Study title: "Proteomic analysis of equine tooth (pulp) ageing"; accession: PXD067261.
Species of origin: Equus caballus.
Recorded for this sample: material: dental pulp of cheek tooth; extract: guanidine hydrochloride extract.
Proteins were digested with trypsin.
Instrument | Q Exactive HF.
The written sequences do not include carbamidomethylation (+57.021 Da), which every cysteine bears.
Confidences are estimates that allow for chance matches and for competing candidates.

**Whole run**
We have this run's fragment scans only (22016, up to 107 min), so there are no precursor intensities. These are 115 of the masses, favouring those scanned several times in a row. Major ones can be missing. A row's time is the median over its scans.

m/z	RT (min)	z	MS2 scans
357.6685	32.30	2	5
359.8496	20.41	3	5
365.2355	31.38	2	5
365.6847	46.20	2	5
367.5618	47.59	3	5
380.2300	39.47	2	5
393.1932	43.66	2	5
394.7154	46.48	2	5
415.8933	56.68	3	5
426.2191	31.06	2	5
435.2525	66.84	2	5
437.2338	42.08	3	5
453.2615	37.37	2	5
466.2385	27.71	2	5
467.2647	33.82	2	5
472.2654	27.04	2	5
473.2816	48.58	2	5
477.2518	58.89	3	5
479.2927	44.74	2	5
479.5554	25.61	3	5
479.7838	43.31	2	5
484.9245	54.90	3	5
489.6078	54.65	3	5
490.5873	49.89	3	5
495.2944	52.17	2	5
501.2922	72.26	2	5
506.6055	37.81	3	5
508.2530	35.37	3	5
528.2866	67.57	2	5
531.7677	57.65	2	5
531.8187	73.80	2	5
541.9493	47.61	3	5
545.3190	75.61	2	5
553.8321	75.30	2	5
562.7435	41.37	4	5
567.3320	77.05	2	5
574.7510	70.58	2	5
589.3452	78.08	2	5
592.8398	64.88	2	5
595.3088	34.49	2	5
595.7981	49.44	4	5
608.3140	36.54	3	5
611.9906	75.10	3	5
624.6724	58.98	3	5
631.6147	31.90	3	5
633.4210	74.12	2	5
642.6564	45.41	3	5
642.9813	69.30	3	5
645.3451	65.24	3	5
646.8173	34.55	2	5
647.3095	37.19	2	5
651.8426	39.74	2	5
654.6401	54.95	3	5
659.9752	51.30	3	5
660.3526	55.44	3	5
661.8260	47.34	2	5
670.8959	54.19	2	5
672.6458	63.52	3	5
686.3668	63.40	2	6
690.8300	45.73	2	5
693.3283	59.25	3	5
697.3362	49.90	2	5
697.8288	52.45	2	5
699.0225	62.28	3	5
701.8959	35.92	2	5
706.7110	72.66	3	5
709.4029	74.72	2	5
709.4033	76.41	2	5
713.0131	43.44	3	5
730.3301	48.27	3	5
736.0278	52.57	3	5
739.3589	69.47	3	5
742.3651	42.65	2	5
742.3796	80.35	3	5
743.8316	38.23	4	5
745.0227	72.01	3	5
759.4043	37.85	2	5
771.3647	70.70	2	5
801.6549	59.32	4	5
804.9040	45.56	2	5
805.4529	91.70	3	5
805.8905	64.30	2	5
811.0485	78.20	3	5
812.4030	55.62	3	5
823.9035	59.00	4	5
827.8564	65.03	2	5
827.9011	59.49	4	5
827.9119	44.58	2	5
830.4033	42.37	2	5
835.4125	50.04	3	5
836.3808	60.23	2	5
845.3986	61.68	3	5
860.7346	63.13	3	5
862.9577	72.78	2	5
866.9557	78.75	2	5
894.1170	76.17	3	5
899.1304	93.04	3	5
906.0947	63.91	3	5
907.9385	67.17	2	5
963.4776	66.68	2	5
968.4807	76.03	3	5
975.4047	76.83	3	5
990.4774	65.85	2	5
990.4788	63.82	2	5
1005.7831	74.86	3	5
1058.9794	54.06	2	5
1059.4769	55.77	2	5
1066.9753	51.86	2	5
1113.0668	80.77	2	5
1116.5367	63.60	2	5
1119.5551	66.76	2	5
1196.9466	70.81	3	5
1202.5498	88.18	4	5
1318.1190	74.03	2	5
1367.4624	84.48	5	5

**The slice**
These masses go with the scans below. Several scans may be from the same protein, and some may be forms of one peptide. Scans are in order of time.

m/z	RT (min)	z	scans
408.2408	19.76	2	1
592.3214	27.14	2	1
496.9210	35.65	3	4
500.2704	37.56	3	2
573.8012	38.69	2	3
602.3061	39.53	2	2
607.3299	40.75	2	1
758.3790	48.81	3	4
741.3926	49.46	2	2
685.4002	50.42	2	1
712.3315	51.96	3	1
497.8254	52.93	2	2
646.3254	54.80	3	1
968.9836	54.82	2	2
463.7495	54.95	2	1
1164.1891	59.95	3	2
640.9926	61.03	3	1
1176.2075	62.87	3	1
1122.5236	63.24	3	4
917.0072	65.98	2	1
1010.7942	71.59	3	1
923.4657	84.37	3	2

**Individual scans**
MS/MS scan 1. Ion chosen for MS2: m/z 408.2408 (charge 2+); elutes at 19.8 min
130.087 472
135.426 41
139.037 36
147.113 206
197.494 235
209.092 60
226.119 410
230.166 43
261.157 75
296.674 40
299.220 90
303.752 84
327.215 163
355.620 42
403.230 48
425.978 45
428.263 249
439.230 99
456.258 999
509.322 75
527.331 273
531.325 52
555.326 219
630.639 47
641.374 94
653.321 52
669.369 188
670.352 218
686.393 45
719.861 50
Potential peptides:
- RGLEVNK - 0.75
Protein: Coronin (CORO1A, F6Q6X3), if the peptide is right
Marked peaks: b(4) (456.258); y(1)-NH3 (130.087); a(5) (527.331); a(4) (428.263); b(5) (555.326); y(1) (147.113); b(6) (669.369); b(3) (327.215); b(4)-NH3 (439.230); a(6) (641.374); a(3) (299.220); y(2) (261.157)

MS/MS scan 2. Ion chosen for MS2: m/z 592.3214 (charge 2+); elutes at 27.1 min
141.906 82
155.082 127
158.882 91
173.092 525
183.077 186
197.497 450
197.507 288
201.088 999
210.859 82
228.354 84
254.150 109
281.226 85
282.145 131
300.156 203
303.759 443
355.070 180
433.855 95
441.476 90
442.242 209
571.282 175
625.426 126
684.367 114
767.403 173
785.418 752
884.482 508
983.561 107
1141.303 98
Potential peptides:
- EAVVTLEGHTK - 0.99
Protein: Coronin (CORO1A, F6Q6X3)
Marked peaks: b(2) (201.088); y(7) (785.418); a(2) (173.092); y(8) (884.482); y(4) (442.242); b(3) (300.156); b(2)-H2O (183.077); y(5) (571.282); y(7)-H2O (767.403); b(3)-H2O (282.145); y(6) (684.367); y(9) (983.561)

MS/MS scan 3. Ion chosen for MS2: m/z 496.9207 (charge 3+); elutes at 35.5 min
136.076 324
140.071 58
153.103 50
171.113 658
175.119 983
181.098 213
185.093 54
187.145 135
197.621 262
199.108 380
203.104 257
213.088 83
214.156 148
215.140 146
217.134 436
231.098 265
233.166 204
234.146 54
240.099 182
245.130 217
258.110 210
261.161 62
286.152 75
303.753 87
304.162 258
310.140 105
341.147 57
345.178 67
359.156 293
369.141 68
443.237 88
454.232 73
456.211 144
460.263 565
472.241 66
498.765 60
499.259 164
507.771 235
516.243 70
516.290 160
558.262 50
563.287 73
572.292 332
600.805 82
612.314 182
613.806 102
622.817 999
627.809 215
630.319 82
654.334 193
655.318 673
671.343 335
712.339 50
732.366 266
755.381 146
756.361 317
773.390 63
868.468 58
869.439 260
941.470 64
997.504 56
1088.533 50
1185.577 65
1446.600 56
Potential peptides:
- FPTEQLTPDRER - 0.99
Protein: Myeloperoxidase (MPO, F7BZ88)
Marked peaks: y(10) 2+ (622.817); y(1) (175.119); y(5)-NH3 (655.318); internal PT-CO (171.113); y(3) (460.263); a(2) (217.134); internal PT (199.108); y(11) 2+ (671.343); y(9) 2+ (572.292); y(6)-NH3 (756.361); internal TEQ (359.156); internal TE (231.098); y(2) (304.162); internal TE-CO (203.104); y(8) 2+ (507.771); b(2) (245.130); internal PT-H2O (181.098); internal EQ (258.110); y(5)-H2O (654.334); internal EQ-H2O (240.099); y(8)-NH3 2+ (499.259); internal LT (215.140); y(6)-H2O (755.381); internal PTEQ (456.211); internal LT-CO (187.145); y(10)-H2O 2+ (613.806); y(3)-NH3 (443.237); internal PD (213.088); y(2)-H2O (286.152); y(9)-H2O 2+ (563.287); internal TEQL (472.241); y(6) (773.390); y(8)-H2O 2+ (498.765); y(7)-H2O (868.468); internal TEQ-H2O (341.147); y(8)-NH3 (997.504); internal PD-CO (185.093); y(4)-NH3 (558.262)

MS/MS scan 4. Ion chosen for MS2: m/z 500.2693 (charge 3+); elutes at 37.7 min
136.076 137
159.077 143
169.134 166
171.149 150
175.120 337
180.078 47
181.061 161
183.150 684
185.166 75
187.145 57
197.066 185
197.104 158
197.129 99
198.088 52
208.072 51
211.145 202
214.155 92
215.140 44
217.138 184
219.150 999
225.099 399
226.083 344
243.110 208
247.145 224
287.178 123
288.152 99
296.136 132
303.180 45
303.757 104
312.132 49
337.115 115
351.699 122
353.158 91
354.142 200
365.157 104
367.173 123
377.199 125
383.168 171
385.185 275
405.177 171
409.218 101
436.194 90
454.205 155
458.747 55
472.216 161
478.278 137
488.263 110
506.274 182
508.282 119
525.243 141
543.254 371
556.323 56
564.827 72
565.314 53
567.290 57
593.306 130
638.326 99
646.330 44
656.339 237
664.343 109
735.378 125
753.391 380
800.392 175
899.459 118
Potential peptides:
- QNQIVVDELRER - 0.90
Protein: Myeloperoxidase (MPO, F7BZ88)
Marked peaks: b(2)-H2O (225.099); b(2)-NH3 (226.083); y(1) (175.120); b(2) (243.110); b(3)-NH3 (354.142); y(6)-NH3 (800.392); y(4) 2+ (287.178); y(5) 2+ (351.699); y(8) 2+ (508.282); y(7)-NH3 (899.459); y(6) 2+ (409.218); b(3)-H2O (353.158); y(9) 2+ (564.827); y(4)-NH3 (556.323); y(7) 2+ (458.747); b(5)-H2O (565.314)

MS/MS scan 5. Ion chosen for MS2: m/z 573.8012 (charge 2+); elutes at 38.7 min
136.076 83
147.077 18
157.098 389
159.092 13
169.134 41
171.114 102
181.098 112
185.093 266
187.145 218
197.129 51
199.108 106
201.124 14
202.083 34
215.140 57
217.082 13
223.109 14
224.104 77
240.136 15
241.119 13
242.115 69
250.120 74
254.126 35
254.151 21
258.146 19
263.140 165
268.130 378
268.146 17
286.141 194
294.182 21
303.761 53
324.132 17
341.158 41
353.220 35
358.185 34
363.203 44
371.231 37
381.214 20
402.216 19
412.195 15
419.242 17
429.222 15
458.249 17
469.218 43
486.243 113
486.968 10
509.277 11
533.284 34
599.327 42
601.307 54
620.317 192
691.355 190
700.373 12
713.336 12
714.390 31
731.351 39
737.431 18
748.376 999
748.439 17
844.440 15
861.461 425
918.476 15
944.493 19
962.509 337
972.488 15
Potential peptides:
- SPTLGASNRPF - 0.99
Protein: Myeloperoxidase (MPO, F7BZ88)
Marked peaks: y(7) (748.376); y(8) (861.461); a(2) (157.098); b(3)-H2O (268.130); y(9) (962.509); b(2) (185.093); internal TL-CO (187.145); b(3) (286.141); y(5) (620.317); y(6) (691.355); y(2) (263.140); internal PT-H2O (181.098); internal PT (199.108); internal LG (171.114); internal TL (215.140); internal TL-H2O (197.129); y(7)-NH3 (731.351); y(4) (533.284); internal SN (202.083); internal SNR (358.185); b(4)-H2O (381.214); y(9)-H2O (944.493); y(3)-NH3 (402.216); a(3) (258.146); y(3) (419.242); y(8)-NH3 (844.440); internal ASNR (429.222); b(6)-H2O (509.277)

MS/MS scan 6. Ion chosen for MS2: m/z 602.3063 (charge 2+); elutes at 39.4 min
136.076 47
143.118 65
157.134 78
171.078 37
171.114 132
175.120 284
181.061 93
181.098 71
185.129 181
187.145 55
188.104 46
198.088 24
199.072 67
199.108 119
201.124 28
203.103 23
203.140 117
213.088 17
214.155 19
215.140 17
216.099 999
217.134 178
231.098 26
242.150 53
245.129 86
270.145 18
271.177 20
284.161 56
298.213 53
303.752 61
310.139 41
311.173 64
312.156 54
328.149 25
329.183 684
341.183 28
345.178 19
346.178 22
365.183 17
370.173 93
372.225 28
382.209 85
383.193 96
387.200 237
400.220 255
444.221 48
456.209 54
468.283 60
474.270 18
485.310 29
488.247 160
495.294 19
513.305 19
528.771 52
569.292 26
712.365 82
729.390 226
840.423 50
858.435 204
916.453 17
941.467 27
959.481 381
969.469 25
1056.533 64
Compared with scan 3, this peptide measures about 285.14 Da lighter. The peaks in common include scan 3's b(2) and y(1). Shifted by that mass, divided by the ion's charge: scan 3's y(6) to 488.247 (y(4) here), y(11) 2+ to 528.771 (y(9) 2+ here).
Potential peptides:
- FPTEQLTPDR - 0.99
Protein: Myeloperoxidase (MPO, F7BZ88)
Marked peaks: y(8) (959.481); y(1) (175.120); y(3) (387.200); y(6) (729.390); y(7) (858.435); a(2) (217.134); y(4) (488.247); y(3)-NH3 (370.173); b(2) (245.129); y(6)-NH3 (712.365); y(9) (1056.533); internal PTEQ (456.209); y(9) 2+ (528.771); y(7)-H2O (840.423); internal PTE-H2O (310.139); y(8)-H2O (941.467); internal PTEQL (569.292); internal PTE (328.149); b(3) (346.178)

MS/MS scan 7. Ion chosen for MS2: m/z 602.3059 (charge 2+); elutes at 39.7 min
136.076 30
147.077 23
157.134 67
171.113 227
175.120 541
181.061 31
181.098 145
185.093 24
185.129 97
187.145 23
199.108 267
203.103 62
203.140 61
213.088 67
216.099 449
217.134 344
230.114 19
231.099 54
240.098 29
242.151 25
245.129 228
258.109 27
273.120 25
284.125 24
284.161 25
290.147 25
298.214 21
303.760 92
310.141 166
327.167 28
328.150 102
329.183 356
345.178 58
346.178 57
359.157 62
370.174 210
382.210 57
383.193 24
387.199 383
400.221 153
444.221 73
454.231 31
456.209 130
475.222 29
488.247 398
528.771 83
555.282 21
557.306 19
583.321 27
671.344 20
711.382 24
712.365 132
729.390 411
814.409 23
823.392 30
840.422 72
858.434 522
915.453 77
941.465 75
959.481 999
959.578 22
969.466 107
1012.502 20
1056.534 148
The same precursor as scan 6 and at about the same time. Recurring here: that scan's y(1), y(3), y(4), y(6), y(7), y(8), y(9) and y(9) 2+.
Potential peptides:
- FPTEQLTPDR - 0.99
Protein: Myeloperoxidase (MPO, F7BZ88)
Marked peaks: y(8) (959.481); y(1) (175.120); y(7) (858.434); y(6) (729.390); y(4) (488.247); y(3) (387.199); a(2) (217.134); internal PT (199.108); b(2) (245.129); internal PT-CO (171.113); y(3)-NH3 (370.174); internal PTE-H2O (310.141); y(9) (1056.534); internal PT-H2O (181.098); y(6)-NH3 (712.365); internal PTEQ (456.209); internal PTE (328.150); y(9) 2+ (528.771); y(8)-H2O (941.465); y(7)-H2O (840.422); internal PD (213.088); internal TEQ (359.157); internal TE-CO (203.103); b(3) (346.178); internal TE (231.099); b(4) (475.222); internal EQ-H2O (240.098); internal EQ (258.109); y(5)-H2O (583.321); y(2)-NH3 (273.120); internal QL (242.151); y(2) (290.147); y(6)-H2O (711.382); internal PD-CO (185.093); internal EQ-CO (230.114)

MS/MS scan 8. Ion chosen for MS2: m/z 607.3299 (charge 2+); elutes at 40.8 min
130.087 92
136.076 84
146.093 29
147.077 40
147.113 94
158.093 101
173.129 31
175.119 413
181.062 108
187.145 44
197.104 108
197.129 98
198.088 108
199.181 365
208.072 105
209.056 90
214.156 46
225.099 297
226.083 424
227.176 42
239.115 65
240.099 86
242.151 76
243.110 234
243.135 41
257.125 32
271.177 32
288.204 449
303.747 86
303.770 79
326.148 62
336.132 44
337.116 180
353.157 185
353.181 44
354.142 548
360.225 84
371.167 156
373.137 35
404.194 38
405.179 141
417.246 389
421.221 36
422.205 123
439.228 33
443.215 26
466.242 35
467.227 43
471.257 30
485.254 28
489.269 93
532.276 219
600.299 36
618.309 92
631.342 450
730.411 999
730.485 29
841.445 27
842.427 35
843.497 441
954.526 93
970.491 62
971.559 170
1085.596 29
Potential peptides:
- QNQIVVDELR - 0.99
Protein: Myeloperoxidase (MPO, F7BZ88)
Marked peaks: y(6) (730.411); b(3)-NH3 (354.142); y(5) (631.342); y(2) (288.204); y(7) (843.497); b(2)-NH3 (226.083); y(1) (175.119); y(3) (417.246); b(2)-H2O (225.099); b(2) (243.110); y(4) (532.276); b(3)-H2O (353.157); y(8) (971.559); b(3) (371.167); y(1)-NH3 (158.093); y(8)-NH3 (954.526); internal QI (242.151); internal QI-CO (214.156); b(4)-NH3 (467.227); internal EL (243.135); b(4)-H2O (466.242); y(2)-NH3 (271.177); y(9) (1085.596); internal VVDE (443.215)

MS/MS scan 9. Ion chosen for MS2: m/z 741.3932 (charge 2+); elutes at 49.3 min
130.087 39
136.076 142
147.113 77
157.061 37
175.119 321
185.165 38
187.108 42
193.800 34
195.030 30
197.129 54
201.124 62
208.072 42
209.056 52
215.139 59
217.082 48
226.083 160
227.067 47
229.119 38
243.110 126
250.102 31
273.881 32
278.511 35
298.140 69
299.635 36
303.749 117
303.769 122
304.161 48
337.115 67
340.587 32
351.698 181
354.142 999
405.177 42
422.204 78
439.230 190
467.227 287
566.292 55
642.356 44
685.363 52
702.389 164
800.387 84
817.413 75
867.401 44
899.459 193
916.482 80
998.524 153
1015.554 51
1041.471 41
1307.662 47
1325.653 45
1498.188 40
Potential peptides:
- (pyro)-QNQIVVDELRER - 0.99
Protein: Myeloperoxidase (MPO, F7BZ88)
Marked peaks: b(3) (354.142); y(1) (175.119); b(4) (467.227); y(7)-NH3 (899.459); a(4) (439.230); y(5) (702.389); b(2) (226.083); y(8)-NH3 (998.524); internal NQ (243.110); y(6)-NH3 (800.387); y(7) (916.482); y(6) (817.413); b(3)-NH3 (337.115); b(5) (566.292); y(5)-NH3 (685.363); b(2)-NH3 (209.056); y(8) (1015.554); y(2) (304.161); b(11) (1307.662); b(2)-H2O (208.072)

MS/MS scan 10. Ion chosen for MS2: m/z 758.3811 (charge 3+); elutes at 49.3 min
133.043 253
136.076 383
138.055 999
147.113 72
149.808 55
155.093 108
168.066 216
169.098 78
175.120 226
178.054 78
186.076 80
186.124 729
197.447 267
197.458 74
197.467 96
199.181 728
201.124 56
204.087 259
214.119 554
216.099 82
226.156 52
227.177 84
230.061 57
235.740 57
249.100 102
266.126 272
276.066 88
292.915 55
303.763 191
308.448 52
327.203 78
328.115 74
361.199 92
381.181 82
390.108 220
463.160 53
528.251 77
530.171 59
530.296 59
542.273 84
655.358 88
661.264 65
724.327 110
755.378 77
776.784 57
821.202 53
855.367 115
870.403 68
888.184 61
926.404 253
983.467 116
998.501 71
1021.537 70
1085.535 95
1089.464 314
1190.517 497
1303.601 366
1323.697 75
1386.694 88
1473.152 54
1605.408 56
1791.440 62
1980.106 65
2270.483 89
Potential peptides:
- IICDNTGITTVSKN(deam)NIFM(ox)SK - 0.85
Protein: Myeloperoxidase (MPO, F7BZ88)
Marked peaks: a(2) (199.181); Imm-C(cam) (133.043); y(9) (1085.535); y(12) (1386.694); b(2) (227.177); y(3) (381.181); y(6) (755.378); y(4) (528.251); y(1) (147.113); y(8) (998.501); y(9)-CH4SO (1021.537); y(7) (870.403)

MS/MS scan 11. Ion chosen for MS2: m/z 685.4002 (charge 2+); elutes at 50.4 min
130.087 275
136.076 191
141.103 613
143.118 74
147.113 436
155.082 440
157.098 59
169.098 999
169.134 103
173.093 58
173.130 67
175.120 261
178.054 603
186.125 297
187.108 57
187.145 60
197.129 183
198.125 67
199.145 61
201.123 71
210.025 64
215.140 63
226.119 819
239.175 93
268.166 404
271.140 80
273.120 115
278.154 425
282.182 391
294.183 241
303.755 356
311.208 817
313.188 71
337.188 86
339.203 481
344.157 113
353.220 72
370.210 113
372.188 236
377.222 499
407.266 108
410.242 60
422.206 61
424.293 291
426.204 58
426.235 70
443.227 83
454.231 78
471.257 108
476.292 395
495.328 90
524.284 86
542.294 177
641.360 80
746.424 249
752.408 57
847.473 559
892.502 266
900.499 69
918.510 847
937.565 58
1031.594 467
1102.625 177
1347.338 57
Potential peptides:
- LGPALATGNVVVMK - 0.99
Protein: Aldehyde dehydrogenase, mitochondrial (ALDH2, P12762)
Marked peaks: y(9) (918.510); internal GPA (226.119); a(4) (311.208); y(8) (847.473); y(3) (377.222); b(4) (339.203); y(10) (1031.594); y(1) (147.113); y(2) (278.154); b(3) (268.166); y(4) (476.292); internal PAL (282.182); y(1)-NH3 (130.087); y(7) (746.424); internal TGNV (372.188); y(11) (1102.625); internal TGN (273.120); internal ATGN (344.157); internal GNVV (370.210); internal GNV (271.140); a(2) (143.118); internal PALA (353.220); internal NVV (313.188); y(9)-H2O (900.499)

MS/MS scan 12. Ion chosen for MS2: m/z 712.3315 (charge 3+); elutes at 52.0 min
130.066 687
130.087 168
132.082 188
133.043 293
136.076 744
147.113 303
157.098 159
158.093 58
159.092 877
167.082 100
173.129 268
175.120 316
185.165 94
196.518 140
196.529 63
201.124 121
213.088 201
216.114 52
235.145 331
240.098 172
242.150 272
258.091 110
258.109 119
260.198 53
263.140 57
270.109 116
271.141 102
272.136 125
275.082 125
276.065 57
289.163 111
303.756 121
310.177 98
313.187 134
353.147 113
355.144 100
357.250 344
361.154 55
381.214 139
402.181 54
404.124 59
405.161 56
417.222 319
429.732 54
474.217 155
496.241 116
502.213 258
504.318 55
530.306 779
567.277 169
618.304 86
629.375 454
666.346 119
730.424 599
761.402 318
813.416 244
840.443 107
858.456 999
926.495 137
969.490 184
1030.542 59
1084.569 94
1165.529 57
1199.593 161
Potential peptides:
- GVNCETSCLQQPPCFPLK - 0.90
Protein: Myeloperoxidase (MPO, F7BZ88)
Marked peaks: y(7) (858.456); y(3) (357.250); y(6) (761.402); y(1) (147.113); Imm-C(cam) (133.043); internal PPCF (502.213); y(8)-NH3 (969.490); y(1)-NH3 (130.087); b(2) (157.098); b(3) (271.141); internal PPC (355.144); internal NCE (404.124); internal PCF (405.161); y(4) (504.318); internal SCL (361.154); internal CLQ (402.181); y(7) 2+ (429.732); y(2) (260.198)

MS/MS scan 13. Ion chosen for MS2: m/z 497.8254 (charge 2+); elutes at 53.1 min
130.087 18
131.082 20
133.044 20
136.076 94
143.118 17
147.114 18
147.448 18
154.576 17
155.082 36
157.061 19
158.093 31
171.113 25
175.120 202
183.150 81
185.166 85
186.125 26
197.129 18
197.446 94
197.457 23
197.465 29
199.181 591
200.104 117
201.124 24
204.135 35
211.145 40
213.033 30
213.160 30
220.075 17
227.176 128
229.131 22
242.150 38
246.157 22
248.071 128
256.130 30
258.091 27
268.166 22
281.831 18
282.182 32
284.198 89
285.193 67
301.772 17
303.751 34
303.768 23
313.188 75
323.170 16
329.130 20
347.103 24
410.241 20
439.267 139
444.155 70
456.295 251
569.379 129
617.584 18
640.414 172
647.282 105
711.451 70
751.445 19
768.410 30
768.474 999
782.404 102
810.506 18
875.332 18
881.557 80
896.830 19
Potential peptides:
- LLGAALPLAR - 0.99
Protein: NADPH oxidase 2 (CYBB, A0A3Q2ICY6)
Marked peaks: y(8) (768.474); a(2) (199.181); y(4) (456.295); y(1) (175.120); y(6) (640.414); y(4)-NH3 (439.267); y(5) (569.379); b(2) (227.176); internal GAA (200.104); b(3) (284.198); internal LP-CO (183.150); y(9) (881.557); internal LGAA (313.188); y(7) (711.451); y(5) 2+ (285.193); internal LP (211.145); internal LGA (242.150); internal ALP (282.182); y(1)-NH3 (158.093); internal LG (171.113); y(2)-NH3 (229.131); y(2) (246.157); y(8)-NH3 (751.445); internal LG-CO (143.118)

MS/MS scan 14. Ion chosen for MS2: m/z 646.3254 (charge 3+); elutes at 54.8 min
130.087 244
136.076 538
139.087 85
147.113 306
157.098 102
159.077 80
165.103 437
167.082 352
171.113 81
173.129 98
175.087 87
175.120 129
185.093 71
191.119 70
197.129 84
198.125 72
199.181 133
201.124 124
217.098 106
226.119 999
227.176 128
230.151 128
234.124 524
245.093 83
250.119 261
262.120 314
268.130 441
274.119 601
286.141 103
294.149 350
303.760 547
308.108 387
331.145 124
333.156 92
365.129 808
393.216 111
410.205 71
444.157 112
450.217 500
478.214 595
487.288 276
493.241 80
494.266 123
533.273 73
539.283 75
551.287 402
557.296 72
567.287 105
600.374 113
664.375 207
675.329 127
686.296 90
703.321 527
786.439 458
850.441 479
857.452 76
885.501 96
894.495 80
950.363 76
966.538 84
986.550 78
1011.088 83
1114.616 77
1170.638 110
Potential peptides:
- FCGLPQPSTVGELGTVM(ox)K - 0.99
Protein: Myeloperoxidase (MPO, F7BZ88)
Marked peaks: b(3) (365.129); b(4) (478.214); b(6) (703.321); a(4) (450.217); y(8) (850.441); y(8)-CH4SO (786.439); internal PST-H2O (268.130); y(5) (551.287); b(2) (308.108); y(2) (294.149); y(1) (147.113); y(5)-CH4SO (487.288); y(1)-NH3 (130.087); y(6) (664.375); y(2)-CH4SO (230.151); a(6) (675.329); internal CGL (331.145); y(4) (494.266); y(6)-CH4SO (600.374); y(3) (393.216); y(12)-CH4SO (1170.638); internal PST (286.141); y(9)-CH4SO (885.501); b(6)-NH3 (686.296); y(10)-CH4SO (986.550); y(5)-H2O (533.273); internal PQPS (410.205)

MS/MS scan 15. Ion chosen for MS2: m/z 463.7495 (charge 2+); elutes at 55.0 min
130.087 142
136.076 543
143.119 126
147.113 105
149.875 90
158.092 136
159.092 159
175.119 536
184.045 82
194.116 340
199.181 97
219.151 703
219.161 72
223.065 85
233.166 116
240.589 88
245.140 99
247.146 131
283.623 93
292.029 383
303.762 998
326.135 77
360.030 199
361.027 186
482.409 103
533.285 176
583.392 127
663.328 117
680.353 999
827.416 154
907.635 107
Potential peptides:
- VFFATWR - 0.98
Protein: Myeloperoxidase (MPO, F7BZ88)
Marked peaks: y(5) (680.353); a(2) (219.151); y(1) (175.119); y(4) (533.285); Imm-W (159.092); y(6) (827.416); y(1)-NH3 (158.092); b(2) (247.146); y(5)-NH3 (663.328)

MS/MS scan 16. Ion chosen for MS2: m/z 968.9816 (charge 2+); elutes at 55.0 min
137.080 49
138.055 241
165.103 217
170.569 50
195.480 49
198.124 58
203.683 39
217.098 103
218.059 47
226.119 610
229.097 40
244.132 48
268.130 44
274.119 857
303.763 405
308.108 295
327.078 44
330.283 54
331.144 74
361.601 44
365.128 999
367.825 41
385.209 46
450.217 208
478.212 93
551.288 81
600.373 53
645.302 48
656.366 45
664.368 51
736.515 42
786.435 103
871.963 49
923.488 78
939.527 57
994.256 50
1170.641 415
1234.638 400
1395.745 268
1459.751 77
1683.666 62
The same neutral mass as scan 14, at another charge and at about the same time. Shared peaks include scan 14's b(2), b(3), b(4), y(5) and y(6).
Potential peptides:
- FCGLPQPSTVGELGTVM(ox)K - 0.90
Protein: Myeloperoxidase (MPO, F7BZ88)
Marked peaks: b(3) (365.128); y(12)-CH4SO (1170.641); y(12) (1234.638); b(2) (308.108); y(14)-CH4SO (1395.745); a(4) (450.217); y(8)-CH4SO (786.435); b(4) (478.212); y(5) (551.288); y(14) (1459.751); internal CGL (331.144); y(6)-CH4SO (600.373); y(6) (664.368); internal PSTV (385.209)

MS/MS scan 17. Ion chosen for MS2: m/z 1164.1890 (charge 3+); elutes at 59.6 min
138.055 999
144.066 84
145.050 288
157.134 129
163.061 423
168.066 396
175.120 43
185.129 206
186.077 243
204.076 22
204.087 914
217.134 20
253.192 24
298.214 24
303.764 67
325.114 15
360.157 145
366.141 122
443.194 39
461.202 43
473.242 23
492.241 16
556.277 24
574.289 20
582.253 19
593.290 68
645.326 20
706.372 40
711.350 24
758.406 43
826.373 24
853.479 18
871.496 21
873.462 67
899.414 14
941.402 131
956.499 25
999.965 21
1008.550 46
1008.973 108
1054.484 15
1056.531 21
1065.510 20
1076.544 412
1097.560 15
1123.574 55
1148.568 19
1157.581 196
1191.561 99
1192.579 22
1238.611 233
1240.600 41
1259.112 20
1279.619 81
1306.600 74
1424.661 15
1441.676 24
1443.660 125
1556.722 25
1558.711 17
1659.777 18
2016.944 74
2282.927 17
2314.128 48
Potential peptides:
- ALLPFDTLHDDPCLLTN(HexNAc2Hex6)R selected as M+1 - 0.90
Protein: Myeloperoxidase (MPO, F7BZ88)
Marked peaks: HexNAc fragment oxonium (138.055); HexNAc oxonium (204.087); HexNAc-2H2O oxonium (168.066); HexNAc-H2O oxonium (186.077); b(11) (1238.611); b(2) (185.129); Y1 2+ (1157.581); internal PFD (360.157); a(2) (157.134); HexHexNAc oxonium (366.141); HexNAc fragment oxonium (144.066); y(7) (873.462); b(10) (1123.574); Y1 (2314.128); b(9) (1008.550); y(1) (175.120); internal PFDT (461.202); b(7) (758.406); internal PFDTLH (711.350); b(3) (298.214); internal LPFD (473.242); b(8) (871.496); Y2 2+ (1259.112); internal PFDTL (574.289); b(8)-H2O (853.479)

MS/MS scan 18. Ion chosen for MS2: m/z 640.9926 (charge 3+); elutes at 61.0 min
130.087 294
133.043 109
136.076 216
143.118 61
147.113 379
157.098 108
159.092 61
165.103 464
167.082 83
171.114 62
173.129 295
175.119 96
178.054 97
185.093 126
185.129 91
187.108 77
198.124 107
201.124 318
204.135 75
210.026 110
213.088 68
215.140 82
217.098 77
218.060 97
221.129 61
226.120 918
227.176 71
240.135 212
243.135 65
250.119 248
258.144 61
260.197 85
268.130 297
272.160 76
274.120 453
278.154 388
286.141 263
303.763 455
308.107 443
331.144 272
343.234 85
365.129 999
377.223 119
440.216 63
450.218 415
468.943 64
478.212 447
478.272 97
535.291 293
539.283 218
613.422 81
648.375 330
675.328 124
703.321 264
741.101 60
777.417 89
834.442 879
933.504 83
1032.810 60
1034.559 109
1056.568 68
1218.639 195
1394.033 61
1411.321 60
Compared with scan 16, this peptide measures about 15.99 Da lighter. The peaks in common include scan 16's b(2), b(3) and b(4). Shifted by that mass: that scan's y(5) to 535.291, y(6) to 648.375, y(12) to 1218.639.
Potential peptides:
- FCGLPQPSTVGELGTVMK - 0.99
Protein: Myeloperoxidase (MPO, F7BZ88)
Marked peaks: b(3) (365.129); internal PQ (226.120); y(8) (834.442); b(4) (478.212); b(2) (308.107); a(4) (450.218); y(2) (278.154); y(1) (147.113); y(6) (648.375); internal TV (201.124); internal PST-H2O (268.130); internal TV-CO (173.129); y(1)-NH3 (130.087); y(5) (535.291); internal CGL (331.144); b(6) (703.321); internal PST (286.141); internal TVG-H2O (240.135); y(12) (1218.639); internal PS (185.093); a(6) (675.328); y(3) (377.223); Imm-C(cam) (133.043); y(10) (1034.559); internal VG (157.098); internal PQ-CO (198.124); internal CG (218.060); y(4) (478.272); y(7) (777.417); internal PS-H2O (167.082); y(9) (933.504); internal EL-CO (215.140); internal LGT (272.160); internal EL (243.135); internal GL (171.114); internal GL-CO (143.118); internal TVG (258.144)

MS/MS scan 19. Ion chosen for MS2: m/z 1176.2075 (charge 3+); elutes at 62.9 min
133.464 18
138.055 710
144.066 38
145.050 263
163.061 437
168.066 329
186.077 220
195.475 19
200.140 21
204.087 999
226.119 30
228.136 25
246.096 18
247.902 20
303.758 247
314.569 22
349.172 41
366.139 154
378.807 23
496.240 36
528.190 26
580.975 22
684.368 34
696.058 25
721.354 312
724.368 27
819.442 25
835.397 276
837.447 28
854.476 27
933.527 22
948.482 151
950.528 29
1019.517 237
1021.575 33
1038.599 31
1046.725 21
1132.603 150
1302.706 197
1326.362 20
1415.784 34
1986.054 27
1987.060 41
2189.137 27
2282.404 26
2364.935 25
Potential peptides:
- N(HexNAc2Hex7)LTNQLGLLAINPQFSDK - 0.90
Protein: Myeloperoxidase (MPO, F7BZ88)
Marked peaks: HexNAc oxonium (204.087); HexNAc fragment oxonium (138.055); HexNAc-2H2O oxonium (168.066); y(6) (721.354); y(7) (835.397); y(9) (1019.517); HexNAc-H2O oxonium (186.077); y(12) (1302.706); HexHexNAc oxonium (366.139); y(8) (948.482); y(10) (1132.603); y(3) (349.172); Y0 M+1 (1987.060); HexNAc fragment oxonium (144.066); y(4) (496.240); y(13) (1415.784); b(6) (684.368); b(10)-NH3 (1021.575); b(10) (1038.599); internal PQ (226.119); b(9)-NH3 (950.528); b(8)-NH3 (837.447); Y1 (2189.137); b(7)-NH3 (724.368); Y0 (1986.054); b(8) (854.476); Hex2HexNAc oxonium (528.190); b(2) (228.136); a(2) (200.140)

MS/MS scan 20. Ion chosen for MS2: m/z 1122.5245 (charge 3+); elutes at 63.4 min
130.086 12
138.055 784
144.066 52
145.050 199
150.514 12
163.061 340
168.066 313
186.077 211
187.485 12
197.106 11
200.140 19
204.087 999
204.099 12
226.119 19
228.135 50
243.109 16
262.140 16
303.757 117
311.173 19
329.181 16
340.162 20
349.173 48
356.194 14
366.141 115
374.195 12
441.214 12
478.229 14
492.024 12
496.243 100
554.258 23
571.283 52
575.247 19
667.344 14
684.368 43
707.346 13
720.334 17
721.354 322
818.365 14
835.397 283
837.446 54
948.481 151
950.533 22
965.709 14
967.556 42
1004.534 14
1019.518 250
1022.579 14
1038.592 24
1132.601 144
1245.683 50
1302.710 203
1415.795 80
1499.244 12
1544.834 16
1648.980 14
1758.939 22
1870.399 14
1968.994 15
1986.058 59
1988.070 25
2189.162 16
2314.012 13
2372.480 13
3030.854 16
Potential peptides:
- N(HexNAc2Hex6)LTNQLGLLAINPQFSDK selected as M+1 - 0.90
Protein: Myeloperoxidase (MPO, F7BZ88)
Marked peaks: HexNAc oxonium (204.087); HexNAc fragment oxonium (138.055); y(6) (721.354); HexNAc-2H2O oxonium (168.066); y(7) (835.397); y(9) (1019.518); HexNAc-H2O oxonium (186.077); y(12) (1302.710); y(8) (948.481); y(10) (1132.601); HexHexNAc oxonium (366.141); y(4) (496.243); y(13) (1415.795); Y0 (1986.058); b(8)-NH3 (837.446); b(5) (571.283); HexNAc fragment oxonium (144.066); y(11) (1245.683); b(2) (228.135); y(3) (349.173); b(6) (684.368); b(9) (967.556); b(10) (1038.592); b(5)-NH3 (554.258); b(9)-NH3 (950.533); y(16) (1758.939); internal NPQ (340.162); internal PQ (226.119); b(3)-H2O (311.173); internal PQFSD (575.247); a(2) (200.140); internal NQ (243.109); Y1 (2189.162); b(3) (329.181); y(2) (262.140); b(6)-NH3 (667.344); y(4)-H2O (478.229); internal NQL (356.194); y(7)-NH3 (818.365); y(1)-NH3 (130.086)

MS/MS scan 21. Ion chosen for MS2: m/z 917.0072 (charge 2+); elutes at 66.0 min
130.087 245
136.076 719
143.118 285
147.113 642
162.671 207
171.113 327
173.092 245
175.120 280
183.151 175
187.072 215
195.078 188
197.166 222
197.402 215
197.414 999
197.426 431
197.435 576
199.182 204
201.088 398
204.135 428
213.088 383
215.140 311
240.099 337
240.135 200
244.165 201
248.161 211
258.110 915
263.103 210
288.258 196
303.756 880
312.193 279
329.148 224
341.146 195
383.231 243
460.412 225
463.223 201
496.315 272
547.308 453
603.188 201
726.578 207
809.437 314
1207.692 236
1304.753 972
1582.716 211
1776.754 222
Potential peptides:
- VAEQTPLTALYVAN(deam)LTK - 0.80
Protein: Aldehyde dehydrogenase, mitochondrial (ALDH2, P12762), if the peptide is right
Marked peaks: y(12) (1304.753); Imm-Y (136.076); y(1) (147.113); y(5) (547.308); b(2) (171.113); y(7) (809.437); a(2) (143.118); internal TPL (312.193); internal PLTAL (496.315); y(1)-NH3 (130.087); internal PLTA (383.231); y(11) (1207.692); internal AEQ (329.148); y(2) (248.161)

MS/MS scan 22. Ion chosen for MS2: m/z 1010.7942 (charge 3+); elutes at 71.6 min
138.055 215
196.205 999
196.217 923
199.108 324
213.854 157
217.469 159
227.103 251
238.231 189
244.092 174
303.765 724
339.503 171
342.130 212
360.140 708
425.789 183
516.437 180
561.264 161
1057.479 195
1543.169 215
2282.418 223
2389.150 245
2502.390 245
Potential peptides: unidentified

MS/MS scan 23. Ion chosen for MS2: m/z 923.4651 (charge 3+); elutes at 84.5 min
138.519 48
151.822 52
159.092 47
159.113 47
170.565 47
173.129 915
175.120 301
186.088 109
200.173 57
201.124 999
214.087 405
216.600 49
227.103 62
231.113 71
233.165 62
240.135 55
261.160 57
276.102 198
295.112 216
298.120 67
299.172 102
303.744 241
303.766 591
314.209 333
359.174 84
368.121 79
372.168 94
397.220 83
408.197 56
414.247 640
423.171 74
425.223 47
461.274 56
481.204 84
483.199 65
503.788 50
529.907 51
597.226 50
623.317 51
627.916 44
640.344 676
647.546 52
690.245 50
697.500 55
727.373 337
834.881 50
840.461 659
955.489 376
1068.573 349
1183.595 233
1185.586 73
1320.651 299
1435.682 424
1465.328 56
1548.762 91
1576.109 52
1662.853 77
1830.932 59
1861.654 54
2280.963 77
Potential peptides:
- SLIFM(ox)QWGQLLDHDLDLSPEPAAR - 0.99
Protein: Myeloperoxidase (MPO, F7BZ88)
Marked peaks: b(2) (201.124); a(2) (173.129); y(6) (640.344); y(8) (840.461); y(4) (414.247); y(13) (1435.682); y(9) (955.489); y(10) (1068.573); y(7) (727.373); b(3) (314.209); y(1) (175.120); y(12) (1320.651); y(11) (1183.595); internal FM(ox) (295.112); internal M(ox)Q (276.102); internal GQ (186.088); internal GQL (299.172); internal QWG (372.168); y(14) (1548.762); internal LDHD (481.204); y(4)-NH3 (397.220); internal DHD (368.121); internal FM(ox)Q (423.171); internal IF-CO (233.165); internal PE (227.103); internal IF (261.160); internal IFM(ox) (408.197); b(4) (461.274); internal PAA (240.135); y(6)-NH3 (623.317); Imm-W (159.092)

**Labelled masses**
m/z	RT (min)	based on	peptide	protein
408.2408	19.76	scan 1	RGLEVNK (uncertain)	CORO1A, if the peptide is right
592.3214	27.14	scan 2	EAVVTLEGHTK	CORO1A
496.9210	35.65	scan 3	FPTEQLTPDRER	MPO
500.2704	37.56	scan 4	QNQIVVDELRER	MPO
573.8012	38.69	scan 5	SPTLGASNRPF	MPO
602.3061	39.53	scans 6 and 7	FPTEQLTPDR	MPO
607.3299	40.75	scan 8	QNQIVVDELR	MPO
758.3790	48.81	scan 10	IICDNTGITTVSKN(deam)NIFM(ox)SK	MPO
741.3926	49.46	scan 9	(pyro)-QNQIVVDELRER	MPO
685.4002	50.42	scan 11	LGPALATGNVVVMK	ALDH2
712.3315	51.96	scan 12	GVNCETSCLQQPPCFPLK	MPO
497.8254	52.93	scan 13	LLGAALPLAR	CYBB
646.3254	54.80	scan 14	FCGLPQPSTVGELGTVM(ox)K	MPO
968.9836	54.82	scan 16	FCGLPQPSTVGELGTVM(ox)K	MPO
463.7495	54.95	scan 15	VFFATWR	MPO
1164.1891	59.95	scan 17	ALLPFDTLHDDPCLLTN(HexNAc2Hex6)R selected as M+1	MPO
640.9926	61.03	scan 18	FCGLPQPSTVGELGTVMK	MPO
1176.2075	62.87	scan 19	N(HexNAc2Hex7)LTNQLGLLAINPQFSDK	MPO
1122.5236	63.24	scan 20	N(HexNAc2Hex6)LTNQLGLLAINPQFSDK selected as M+1	MPO
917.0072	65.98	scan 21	VAEQTPLTALYVAN(deam)LTK (uncertain)	ALDH2, if the peptide is right
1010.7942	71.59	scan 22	unlabelled	-
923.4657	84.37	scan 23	SLIFM(ox)QWGQLLDHDLDLSPEPAAR	MPO

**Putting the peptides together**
- Scans 3, 4, 5, 6, 7, 8, 9, 10, 12, 14, 15, 16, 17, 18, 19, 20 and 23: 12 peptides of Myeloperoxidase (MPO, F7BZ88). These scans cover residues 159-169, 211-246, 252-269, 329-346, 349-366, 504-510, 534-545, 579-596 and 676-695 of its 724 residues.